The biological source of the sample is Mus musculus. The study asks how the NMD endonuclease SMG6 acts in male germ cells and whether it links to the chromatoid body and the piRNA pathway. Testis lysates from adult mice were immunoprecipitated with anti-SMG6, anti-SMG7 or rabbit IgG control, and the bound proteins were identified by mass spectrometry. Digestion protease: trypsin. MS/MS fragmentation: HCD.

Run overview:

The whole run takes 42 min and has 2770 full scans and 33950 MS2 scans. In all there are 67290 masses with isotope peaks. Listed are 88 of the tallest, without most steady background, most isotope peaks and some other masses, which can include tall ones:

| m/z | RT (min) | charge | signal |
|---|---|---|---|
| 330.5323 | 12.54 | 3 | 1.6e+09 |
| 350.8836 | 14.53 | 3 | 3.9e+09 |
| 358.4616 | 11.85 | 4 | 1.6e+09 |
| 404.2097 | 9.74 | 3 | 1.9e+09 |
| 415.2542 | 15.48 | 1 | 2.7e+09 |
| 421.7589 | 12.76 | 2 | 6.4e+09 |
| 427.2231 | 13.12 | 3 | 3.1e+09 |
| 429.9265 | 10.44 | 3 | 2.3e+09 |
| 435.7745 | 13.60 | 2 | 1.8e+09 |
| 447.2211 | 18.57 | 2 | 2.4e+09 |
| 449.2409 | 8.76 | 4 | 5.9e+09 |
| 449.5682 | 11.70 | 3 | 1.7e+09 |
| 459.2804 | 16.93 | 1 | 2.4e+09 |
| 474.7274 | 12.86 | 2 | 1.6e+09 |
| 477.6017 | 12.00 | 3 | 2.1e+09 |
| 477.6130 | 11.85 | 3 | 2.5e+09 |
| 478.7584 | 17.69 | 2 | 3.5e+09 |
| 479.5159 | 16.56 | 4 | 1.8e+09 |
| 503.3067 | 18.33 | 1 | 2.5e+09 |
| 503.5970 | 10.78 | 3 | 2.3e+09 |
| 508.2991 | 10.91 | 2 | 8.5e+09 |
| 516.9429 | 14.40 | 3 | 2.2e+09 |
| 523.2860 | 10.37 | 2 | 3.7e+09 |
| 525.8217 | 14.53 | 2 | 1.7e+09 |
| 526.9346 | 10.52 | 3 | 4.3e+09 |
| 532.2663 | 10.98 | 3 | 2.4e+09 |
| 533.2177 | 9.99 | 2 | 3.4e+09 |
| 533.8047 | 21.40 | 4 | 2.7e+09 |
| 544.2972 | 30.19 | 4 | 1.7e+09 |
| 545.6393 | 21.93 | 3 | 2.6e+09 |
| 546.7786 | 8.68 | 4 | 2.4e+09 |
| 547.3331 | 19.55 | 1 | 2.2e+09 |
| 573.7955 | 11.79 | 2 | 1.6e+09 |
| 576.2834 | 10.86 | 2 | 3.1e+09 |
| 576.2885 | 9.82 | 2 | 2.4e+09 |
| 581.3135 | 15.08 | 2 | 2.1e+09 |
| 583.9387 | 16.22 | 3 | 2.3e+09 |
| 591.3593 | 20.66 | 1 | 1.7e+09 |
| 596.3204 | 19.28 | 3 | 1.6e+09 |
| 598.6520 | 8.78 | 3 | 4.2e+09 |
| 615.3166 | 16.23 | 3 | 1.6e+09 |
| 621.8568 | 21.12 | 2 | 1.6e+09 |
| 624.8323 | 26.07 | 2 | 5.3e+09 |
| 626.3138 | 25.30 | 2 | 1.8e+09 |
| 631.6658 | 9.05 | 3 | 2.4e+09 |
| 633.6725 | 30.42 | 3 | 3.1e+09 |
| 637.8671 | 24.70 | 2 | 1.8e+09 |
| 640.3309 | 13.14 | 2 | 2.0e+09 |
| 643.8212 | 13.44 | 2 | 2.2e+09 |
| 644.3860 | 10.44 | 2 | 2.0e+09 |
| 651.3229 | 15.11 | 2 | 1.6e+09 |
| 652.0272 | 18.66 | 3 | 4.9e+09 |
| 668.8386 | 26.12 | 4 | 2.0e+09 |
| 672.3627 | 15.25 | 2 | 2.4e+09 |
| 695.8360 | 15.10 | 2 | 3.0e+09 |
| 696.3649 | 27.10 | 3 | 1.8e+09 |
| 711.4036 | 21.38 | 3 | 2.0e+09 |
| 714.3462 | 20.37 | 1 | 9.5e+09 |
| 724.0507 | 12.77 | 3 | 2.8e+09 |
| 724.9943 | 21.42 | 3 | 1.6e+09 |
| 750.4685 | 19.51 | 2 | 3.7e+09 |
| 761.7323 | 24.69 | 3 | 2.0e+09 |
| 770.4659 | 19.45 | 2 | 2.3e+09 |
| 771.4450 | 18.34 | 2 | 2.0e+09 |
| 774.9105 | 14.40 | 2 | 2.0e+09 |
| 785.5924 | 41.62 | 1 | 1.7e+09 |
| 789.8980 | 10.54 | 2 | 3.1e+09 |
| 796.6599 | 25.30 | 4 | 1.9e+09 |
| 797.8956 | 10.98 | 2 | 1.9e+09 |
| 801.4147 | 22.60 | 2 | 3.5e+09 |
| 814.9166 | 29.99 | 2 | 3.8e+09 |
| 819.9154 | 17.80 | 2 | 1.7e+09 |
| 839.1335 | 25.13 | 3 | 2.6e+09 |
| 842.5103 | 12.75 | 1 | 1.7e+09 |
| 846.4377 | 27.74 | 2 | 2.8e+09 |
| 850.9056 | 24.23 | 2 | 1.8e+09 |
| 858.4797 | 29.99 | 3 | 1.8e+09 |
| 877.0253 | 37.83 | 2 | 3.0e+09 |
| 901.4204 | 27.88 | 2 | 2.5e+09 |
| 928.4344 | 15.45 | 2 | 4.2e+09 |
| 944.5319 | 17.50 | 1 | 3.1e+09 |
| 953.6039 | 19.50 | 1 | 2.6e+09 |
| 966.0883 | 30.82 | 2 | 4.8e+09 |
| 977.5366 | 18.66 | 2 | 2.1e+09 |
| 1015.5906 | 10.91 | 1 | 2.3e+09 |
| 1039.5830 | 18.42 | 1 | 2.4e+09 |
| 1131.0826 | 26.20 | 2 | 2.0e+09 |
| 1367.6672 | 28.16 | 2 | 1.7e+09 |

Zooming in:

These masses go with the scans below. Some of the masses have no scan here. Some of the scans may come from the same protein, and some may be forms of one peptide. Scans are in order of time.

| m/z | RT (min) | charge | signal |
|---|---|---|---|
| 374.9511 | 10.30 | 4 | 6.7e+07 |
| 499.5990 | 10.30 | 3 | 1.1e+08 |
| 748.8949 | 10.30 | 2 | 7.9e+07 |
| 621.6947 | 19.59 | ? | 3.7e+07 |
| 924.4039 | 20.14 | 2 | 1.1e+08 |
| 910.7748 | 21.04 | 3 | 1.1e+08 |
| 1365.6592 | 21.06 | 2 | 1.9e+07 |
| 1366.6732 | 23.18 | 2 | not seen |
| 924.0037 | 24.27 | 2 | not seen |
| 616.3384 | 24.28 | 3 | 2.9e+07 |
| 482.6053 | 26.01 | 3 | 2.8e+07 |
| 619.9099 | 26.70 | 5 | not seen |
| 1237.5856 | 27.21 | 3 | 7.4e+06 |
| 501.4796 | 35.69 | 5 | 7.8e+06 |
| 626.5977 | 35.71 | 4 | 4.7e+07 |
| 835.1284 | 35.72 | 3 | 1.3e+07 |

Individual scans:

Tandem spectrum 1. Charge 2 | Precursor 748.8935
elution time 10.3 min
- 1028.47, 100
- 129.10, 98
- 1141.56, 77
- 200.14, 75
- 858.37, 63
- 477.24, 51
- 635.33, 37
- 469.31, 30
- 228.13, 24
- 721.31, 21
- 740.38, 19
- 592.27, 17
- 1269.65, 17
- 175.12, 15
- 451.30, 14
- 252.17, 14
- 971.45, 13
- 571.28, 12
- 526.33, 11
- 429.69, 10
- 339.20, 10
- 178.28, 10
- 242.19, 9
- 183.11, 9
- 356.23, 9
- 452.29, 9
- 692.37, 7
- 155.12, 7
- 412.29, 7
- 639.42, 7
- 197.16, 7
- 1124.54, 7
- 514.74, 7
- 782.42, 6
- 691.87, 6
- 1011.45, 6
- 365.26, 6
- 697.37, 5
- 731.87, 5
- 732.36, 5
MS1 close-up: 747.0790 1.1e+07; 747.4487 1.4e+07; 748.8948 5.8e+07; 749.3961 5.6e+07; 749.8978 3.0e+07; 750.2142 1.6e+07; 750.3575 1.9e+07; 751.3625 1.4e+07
Fragment matches:
  175.12 y1 +R
  477.24 y4 +STN
  592.27 y5 +D
  721.31 y6 +E
  858.37 y7 +H
  429.69 y7^2+
  971.45 y8 +I
  1028.47 y9 +G
  514.74 y9^2+
  1141.56 y10 +L
  571.28 y10^2+
  1269.65 y11 +K
  635.33 y11^2+
  691.87 y12^2+ +L
  228.13 b2 +NL
  356.23 b3 +K
  469.31 b4 +L
  526.33 b5 +G
  639.42 b6 +I
  1011.45 y9-NH3
  1124.54 y10-NH3
  339.20 b3-NH3
  451.30 b4-H2O
  452.29 b4-NH3
  200.14 a2
  740.38 parent-NH3^2+
  242.19 LK internal
  412.29 LKLG internal
  692.37 y12^2+ M+1
Call: NLKLGIHEDSTNR, 0.99

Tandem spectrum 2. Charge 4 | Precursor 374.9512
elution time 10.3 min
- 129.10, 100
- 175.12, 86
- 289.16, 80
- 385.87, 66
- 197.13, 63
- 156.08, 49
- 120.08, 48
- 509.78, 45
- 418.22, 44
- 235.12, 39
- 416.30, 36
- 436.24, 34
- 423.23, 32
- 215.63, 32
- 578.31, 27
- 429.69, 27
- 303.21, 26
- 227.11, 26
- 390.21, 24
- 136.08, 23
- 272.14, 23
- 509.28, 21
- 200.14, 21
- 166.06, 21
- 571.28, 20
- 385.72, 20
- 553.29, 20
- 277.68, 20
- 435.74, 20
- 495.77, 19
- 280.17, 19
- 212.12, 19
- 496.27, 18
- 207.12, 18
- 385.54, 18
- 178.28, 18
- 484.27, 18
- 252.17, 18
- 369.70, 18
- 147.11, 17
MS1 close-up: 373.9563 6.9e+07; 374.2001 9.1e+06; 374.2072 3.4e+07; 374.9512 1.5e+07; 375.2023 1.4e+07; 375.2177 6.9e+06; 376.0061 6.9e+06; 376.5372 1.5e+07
Same neutral mass as scan 1, in a different charge state and at about the same time. Shared peaks include scan 1's y1, y7^2+ and y10^2+.
Fragment matches:
  175.12 y1 +R
  289.16 y2 +N
  390.21 y3 +T
  429.69 y7^2+
  571.28 y10^2+ +LGI
  272.14 y2-NH3
  200.14 a2
Call: NLKLGIHEDSTNR, 0.90

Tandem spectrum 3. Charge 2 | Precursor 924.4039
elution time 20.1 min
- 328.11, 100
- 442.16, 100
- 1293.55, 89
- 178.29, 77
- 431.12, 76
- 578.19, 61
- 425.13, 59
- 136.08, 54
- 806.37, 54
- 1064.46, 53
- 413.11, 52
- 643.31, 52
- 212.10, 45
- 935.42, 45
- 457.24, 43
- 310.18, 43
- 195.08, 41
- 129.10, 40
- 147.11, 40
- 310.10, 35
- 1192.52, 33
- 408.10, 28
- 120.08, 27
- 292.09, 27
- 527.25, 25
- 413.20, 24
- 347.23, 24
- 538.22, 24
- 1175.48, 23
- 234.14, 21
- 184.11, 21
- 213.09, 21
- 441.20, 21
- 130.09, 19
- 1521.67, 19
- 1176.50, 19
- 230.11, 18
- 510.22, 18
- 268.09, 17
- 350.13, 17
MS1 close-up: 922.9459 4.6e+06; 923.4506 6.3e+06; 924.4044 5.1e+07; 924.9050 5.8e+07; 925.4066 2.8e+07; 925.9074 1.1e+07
Fragment matches:
  147.11 y1 +K
  310.18 y2 +Y
  457.24 y3 +F
  643.31 y5 +GE
  806.37 y6 +Y
  935.42 y7 +E
  1064.46 y8 +E
  1192.52 y9 +Q
  1293.55 y10 +T
  1521.67 y12 +DI
  212.10 b2 +NP
  442.16 b4 +DD
  129.10 y1-H2O
  130.09 y1-NH3
  195.08 b2-NH3
  310.10 b3-NH3
  425.13 b4-NH3
  538.22 b5-NH3
  184.11 a2
  213.09 PD internal
  230.11 TQ internal
  328.11 PDD internal
  350.13 EYG internal
  441.20 PDDI internal
  120.08 imm. F
  136.08 imm. Y
Call: NPDDITQEEYGEFYK, 0.99

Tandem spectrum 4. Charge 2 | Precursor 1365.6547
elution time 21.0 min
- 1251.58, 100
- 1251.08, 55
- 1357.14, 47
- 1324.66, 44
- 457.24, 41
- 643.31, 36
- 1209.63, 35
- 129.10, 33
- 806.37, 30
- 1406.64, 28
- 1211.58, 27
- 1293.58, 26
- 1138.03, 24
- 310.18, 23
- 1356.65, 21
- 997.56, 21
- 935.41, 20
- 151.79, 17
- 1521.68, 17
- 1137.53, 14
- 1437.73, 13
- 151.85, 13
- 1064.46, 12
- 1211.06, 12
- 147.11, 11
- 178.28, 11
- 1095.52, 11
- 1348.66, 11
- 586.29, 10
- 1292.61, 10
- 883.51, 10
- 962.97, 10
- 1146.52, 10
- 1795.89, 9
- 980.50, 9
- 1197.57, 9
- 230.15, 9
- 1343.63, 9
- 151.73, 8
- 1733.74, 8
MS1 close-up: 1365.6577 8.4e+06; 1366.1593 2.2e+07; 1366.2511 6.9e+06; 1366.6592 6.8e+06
Against scan 3, this peptide measures about 882.50 Da heavier. The peaks in common include that scan's y1, y2, y3, y5, y6, y7, y8 and y12. Moved by the same mass: scan 3's b4 to 1324.66 (b11 here).
Fragment matches:
  147.11 y1 +K
  310.18 y2 +Y
  457.24 y3 +F
  586.29 y4 +E
  643.31 y5 +G
  806.37 y6 +Y
  935.41 y7 +E
  1064.46 y8 +E
  1406.64 y11 +ITQ
  1521.68 y12 +D
  1733.74 y14 +PD
  1251.08 y20^2+
  230.15 b2 +TK
  883.51 b7
  997.56 b8 +N
  1209.63 b10 +PD
  1324.66 b11 +D
  1437.73 b12 +I
  1795.89 b15 +TQE
  962.97 b16^2+ +E
  1137.53 b19^2+ +YGE
  1211.06 b20^2+ +F
  1292.61 b21^2+ +Y
  129.10 y1-H2O
  1356.65 parent-H2O^2+
  1357.14 parent-NH3^2+
  1138.03 b19^2+ M+1
  1251.58 y20^2+ M+1
Call: TKPIWTRNPDDITQEEYGEFYK, 0.99

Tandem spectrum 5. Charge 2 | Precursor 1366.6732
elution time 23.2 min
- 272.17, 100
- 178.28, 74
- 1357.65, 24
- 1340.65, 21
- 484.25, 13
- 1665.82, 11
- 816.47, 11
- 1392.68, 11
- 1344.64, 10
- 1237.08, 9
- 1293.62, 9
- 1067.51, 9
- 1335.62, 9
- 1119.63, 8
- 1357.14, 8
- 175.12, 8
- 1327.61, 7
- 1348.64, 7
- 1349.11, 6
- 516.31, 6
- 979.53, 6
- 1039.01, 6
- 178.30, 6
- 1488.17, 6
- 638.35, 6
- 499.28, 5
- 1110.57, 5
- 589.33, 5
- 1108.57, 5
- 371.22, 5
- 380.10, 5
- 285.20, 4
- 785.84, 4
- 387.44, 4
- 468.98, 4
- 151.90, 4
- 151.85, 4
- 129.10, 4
Fragment matches:
  516.31 y4
  1067.51 y8
  1392.68 y11 +PID
  285.20 b2 +KR
  816.47 b7
  979.53 b8 +Y
  1110.57 b9 +M
  1340.65 b11 +TE
  1665.82 b14 +PID
  1237.08 b20^2+
  1293.62 b21^2+ +L
  129.10 y1-H2O
  371.22 y3-NH3
  499.28 y4-NH3
  1357.65 parent-H2O^2+
Call: KRGFEVVYMTEPIDEYC(cam)VQQLK, 0.90

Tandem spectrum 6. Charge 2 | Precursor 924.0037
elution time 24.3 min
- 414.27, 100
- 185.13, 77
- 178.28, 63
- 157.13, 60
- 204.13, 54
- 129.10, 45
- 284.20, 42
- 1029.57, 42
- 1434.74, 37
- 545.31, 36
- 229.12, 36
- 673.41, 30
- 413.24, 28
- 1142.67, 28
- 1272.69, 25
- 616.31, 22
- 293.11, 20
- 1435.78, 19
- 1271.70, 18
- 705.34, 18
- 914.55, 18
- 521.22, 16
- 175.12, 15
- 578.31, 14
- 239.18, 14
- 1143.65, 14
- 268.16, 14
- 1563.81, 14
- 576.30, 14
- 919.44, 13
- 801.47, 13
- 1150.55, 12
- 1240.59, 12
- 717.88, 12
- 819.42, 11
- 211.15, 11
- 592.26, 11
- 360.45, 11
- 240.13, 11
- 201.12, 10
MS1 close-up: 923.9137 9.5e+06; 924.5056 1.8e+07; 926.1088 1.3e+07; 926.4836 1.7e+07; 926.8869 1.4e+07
Fragment matches:
  204.13 y2 +GK
  414.27 y4 +PL
  545.31 y5 +M
  673.41 y6 +K
  801.47 y7 +Q
  914.55 y8 +L
  1029.57 y9 +D
  1142.67 y10 +I
  1271.70 y11 +E
  717.88 y12^2+ +Y
  1563.81 y13 +E
  185.13 b2 +AL
  284.20 b3 +V
  413.24 b4 +E
  576.30 b5 +Y
  705.34 b6 +E
  129.10 y1-H2O
  157.13 a2
  201.12 VE-CO internal
  211.15 PL internal
  229.12 VE internal
  268.16 PLG internal
  293.11 EY internal
  521.22 VEYE internal
Call: ALVEYEIDLQKMPLGK, 0.99

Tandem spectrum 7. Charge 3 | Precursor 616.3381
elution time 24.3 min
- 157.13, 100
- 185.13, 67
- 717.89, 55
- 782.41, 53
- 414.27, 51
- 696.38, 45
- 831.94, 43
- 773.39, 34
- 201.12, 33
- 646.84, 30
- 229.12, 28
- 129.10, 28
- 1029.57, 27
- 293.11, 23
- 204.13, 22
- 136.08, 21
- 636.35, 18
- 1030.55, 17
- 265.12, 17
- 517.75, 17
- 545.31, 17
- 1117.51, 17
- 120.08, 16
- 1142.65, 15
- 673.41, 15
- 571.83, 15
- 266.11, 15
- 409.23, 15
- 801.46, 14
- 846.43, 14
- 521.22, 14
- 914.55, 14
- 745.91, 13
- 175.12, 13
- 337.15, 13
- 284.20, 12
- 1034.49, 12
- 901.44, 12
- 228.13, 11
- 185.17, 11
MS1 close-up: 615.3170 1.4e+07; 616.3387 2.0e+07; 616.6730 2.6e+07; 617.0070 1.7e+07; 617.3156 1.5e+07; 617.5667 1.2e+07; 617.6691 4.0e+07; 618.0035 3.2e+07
Same neutral mass as scan 6, in a different charge state and at about the same time. Recurring here: that scan's y4, y5, y6, y7, y8, y9, y10 and y12^2+.
Fragment matches:
  204.13 y2 +GK
  414.27 y4 +PL
  545.31 y5 +M
  673.41 y6 +K
  801.46 y7 +Q
  914.55 y8 +L
  1029.57 y9 +D
  1142.65 y10 +I
  571.83 y10^2+
  636.35 y11^2+ +E
  717.89 y12^2+ +Y
  782.41 y13^2+ +E
  831.94 y14^2+ +V
  185.13 b2 +AL
  284.20 b3 +V
  129.10 y1-H2O
  157.13 a2
  201.12 VE-CO internal
  229.12 VE internal
  265.12 EY-CO internal
  293.11 EY internal
  521.22 VEYE internal
  136.08 imm. Y
Call: ALVEYEIDLQKMPLGK, 0.99

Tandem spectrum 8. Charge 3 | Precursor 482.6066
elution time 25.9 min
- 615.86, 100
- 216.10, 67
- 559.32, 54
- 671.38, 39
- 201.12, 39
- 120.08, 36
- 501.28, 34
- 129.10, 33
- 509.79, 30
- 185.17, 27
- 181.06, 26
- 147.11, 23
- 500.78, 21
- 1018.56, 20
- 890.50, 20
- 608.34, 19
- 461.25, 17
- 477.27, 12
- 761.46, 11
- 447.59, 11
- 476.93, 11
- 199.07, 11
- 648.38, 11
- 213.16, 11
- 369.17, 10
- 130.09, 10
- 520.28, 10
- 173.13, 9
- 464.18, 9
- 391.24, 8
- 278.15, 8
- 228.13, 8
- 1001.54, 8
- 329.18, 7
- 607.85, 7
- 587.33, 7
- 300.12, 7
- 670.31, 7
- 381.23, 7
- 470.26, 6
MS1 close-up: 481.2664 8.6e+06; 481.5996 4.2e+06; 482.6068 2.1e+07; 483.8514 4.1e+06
Fragment matches:
  147.11 y1 +K
  278.15 y2 +M
  391.24 y3 +L
  520.28 y4 +E
  648.38 y5 +K
  761.46 y6 +L
  381.23 y6^2+
  890.50 y7 +E
  1018.56 y8 +Q
  509.79 y8^2+
  559.32 y9^2+ +V
  615.86 y10^2+ +L
  216.10 b2 +SQ
  329.18 b3 +L
  129.10 y1-H2O
  130.09 y1-NH3
  1001.54 y8-NH3
  500.78 y8-H2O^2+
  501.28 y8-NH3^2+
  671.38 y11-NH3^2+
  199.07 b2-NH3
  476.93 parent-NH3^3+
  185.17 LV-CO internal
  213.16 LV internal
  228.13 VQ internal
  470.26 LVQE internal
  477.27 parent-NH3^3+ M+1
Call: SQLVQELKELMK, 0.99

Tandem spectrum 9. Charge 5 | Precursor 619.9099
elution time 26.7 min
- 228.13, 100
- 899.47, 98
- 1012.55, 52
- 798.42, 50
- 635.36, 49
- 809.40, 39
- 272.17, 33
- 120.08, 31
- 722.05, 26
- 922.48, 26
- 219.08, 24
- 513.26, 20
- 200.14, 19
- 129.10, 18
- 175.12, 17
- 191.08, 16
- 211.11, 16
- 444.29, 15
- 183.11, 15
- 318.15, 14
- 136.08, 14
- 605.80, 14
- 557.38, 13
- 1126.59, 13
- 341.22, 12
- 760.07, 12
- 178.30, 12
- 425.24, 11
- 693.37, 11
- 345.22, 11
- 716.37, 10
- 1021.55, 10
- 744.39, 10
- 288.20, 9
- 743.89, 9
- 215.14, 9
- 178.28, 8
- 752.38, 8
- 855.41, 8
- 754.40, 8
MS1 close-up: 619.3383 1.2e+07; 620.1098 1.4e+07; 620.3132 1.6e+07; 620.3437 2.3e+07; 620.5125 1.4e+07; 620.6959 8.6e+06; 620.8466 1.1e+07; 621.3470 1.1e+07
Fragment matches:
  175.12 y1 +R
  855.41 y7
  513.26 y9^2+ +GI
  605.80 y11^2+ +NA
  722.05 y19^3+
  219.08 b2 +MS
  191.08 a2
Call: MSEVNEELSLIRNELQNAGIDNHEGKR, 0.60 or something unlisted, 0.40
Likely co-fragmented peptide: SMVLGYWDIR (2+, m/z 620.31): y2 288.20, b3 318.15, y5 752.38, y6 809.40, y7 922.48, y8 1021.55

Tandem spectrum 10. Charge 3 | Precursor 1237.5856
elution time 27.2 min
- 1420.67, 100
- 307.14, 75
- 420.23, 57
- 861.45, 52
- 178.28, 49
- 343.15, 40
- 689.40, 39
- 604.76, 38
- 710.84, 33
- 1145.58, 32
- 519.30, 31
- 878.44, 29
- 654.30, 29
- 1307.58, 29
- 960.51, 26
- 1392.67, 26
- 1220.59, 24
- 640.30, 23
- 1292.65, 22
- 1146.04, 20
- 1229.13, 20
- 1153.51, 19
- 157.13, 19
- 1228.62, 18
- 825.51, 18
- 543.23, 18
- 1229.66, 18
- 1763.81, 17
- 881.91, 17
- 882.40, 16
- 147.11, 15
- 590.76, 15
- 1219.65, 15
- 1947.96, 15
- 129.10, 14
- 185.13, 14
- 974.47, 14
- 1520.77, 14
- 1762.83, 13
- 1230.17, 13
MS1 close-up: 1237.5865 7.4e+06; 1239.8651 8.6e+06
Fragment matches:
  147.11 y1 +K
  307.14 y2 +C(cam)
  420.23 y3 +L
  519.30 y4 +V
  689.40 y6 +GI
  861.45 y8 +GD
  960.51 y9 +V
  1145.58 y11 +NA
  1292.65 y12 +F
  1520.77 y14 +DL
  1947.96 y18
  974.47 y18^2+
  1146.04 y21^2+ +PMN(deam)
  185.13 b2 +AL
  640.30 b6
  604.76 b10^2+
  1307.58 b11 +V
  654.30 b11^2+
  1420.67 b12 +I
  710.84 b12^2+
  1763.81 b15 +PMN(deam)
  882.40 b15^2+
  1153.51 b20^2+
  129.10 y1-H2O
  157.13 a2
  1392.67 a12
Call: ALENDPDC(cam)RHVIPMN(deam)PNTDDLFNAVGDGIVLC(cam)K, 0.55 or ALENDPDC(cam)RHVIPMNPN(deam)TDDLFNAVGDGIVLC(cam)K, 0.15 or ALENDPDC(cam)RHVIPMNPNTDDLFNAVGDGIVLC(cam)K at M+1, 0.15
A deamidated peptide is hard to tell from a heavier isotope of the unmodified one.

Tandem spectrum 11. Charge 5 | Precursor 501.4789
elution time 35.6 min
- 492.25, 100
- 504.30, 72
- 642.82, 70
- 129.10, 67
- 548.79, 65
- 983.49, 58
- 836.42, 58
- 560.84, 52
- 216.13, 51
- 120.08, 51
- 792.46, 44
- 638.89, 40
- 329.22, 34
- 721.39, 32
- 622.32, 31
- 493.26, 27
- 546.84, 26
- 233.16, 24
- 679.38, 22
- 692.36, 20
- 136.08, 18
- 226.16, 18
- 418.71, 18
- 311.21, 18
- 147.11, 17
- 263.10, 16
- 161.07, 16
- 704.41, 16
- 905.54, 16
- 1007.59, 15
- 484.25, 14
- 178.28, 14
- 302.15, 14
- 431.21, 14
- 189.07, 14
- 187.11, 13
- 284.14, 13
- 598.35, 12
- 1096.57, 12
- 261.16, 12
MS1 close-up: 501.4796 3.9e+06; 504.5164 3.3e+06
Fragment matches:
  147.11 y1 +K
  622.32 y5
  721.39 y6 +V
  836.42 y7 +D
  418.71 y7^2+
  983.49 y8 +F
  492.25 y8^2+
  1096.57 y9 +I
  548.79 y9^2+
  642.82 y11^2+ +GM
  692.36 y12^2+ +V
  216.13 b2 +SK
  329.22 b3 +L
  1007.59 b9
  504.30 b9^2+
  560.84 b10^2+ +L
  638.89 b12^2+ +VG
  704.41 b13^2+ +M
  129.10 y1-H2O
  311.21 b3-H2O
  161.07 GM-CO internal
  189.07 GM internal
  226.16 PK internal
  233.16 IF-CO internal
  261.16 IF internal
  263.10 FD internal
  302.15 GMI internal
  679.38 PKPVQE internal
  120.08 imm. F
Call: SKLPKPVQELVGMIFDVESMKK, 0.99

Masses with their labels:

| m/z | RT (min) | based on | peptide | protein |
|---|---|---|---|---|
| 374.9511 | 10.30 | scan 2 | NLKLGIHEDSTNR | Hsp90ab1 |
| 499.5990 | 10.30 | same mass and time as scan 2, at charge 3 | NLKLGIHEDSTNR | Hsp90ab1 |
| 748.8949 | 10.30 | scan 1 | NLKLGIHEDSTNR | Hsp90ab1 |
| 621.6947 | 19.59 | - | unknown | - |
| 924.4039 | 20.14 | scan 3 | NPDDITQEEYGEFYK | Hsp90ab1 |
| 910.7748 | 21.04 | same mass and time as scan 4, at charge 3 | TKPIWTRNPDDITQEEYGEFYK | Hsp90ab1 |
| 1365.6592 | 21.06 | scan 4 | TKPIWTRNPDDITQEEYGEFYK | Hsp90ab1 |
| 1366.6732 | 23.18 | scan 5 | KRGFEVVYMTEPIDEYC(cam)VQQLK | Hsp90ab1 |
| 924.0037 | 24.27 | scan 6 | ALVEYEIDLQKMPLGK | Parp1 |
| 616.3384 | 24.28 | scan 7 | ALVEYEIDLQKMPLGK | Parp1 |
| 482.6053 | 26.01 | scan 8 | SQLVQELKELMK | Smc1b |
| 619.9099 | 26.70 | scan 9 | MSEVNEELSLIRNELQNAGIDNHEGKR (uncertain) | Smc1b, if the peptide is right |
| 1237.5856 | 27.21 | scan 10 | ALENDPDC(cam)RHVIPMN(deam)PNTDDLFNAVGDGIVLC(cam)K (uncertain) | Lcp1 |
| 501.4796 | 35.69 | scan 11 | SKLPKPVQELVGMIFDVESMKK | Parp1 |
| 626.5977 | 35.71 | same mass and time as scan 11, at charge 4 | SKLPKPVQELVGMIFDVESMKK | Parp1 |
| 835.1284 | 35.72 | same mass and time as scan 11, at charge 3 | SKLPKPVQELVGMIFDVESMKK | Parp1 |

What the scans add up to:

- Scans 1, 2, 3, 4 and 5: 4 peptides of Heat shock protein HSP 90-beta (Hsp90ab1, P11499). These scans cover residues 285-306, 436-448 and 505-526 of its 724 residues.
- Scans 6, 7 and 11: 2 peptides of Poly [ADP-ribose] polymerase (Parp1, Q921K2). These scans cover residues 663-700 of its 1014 residues.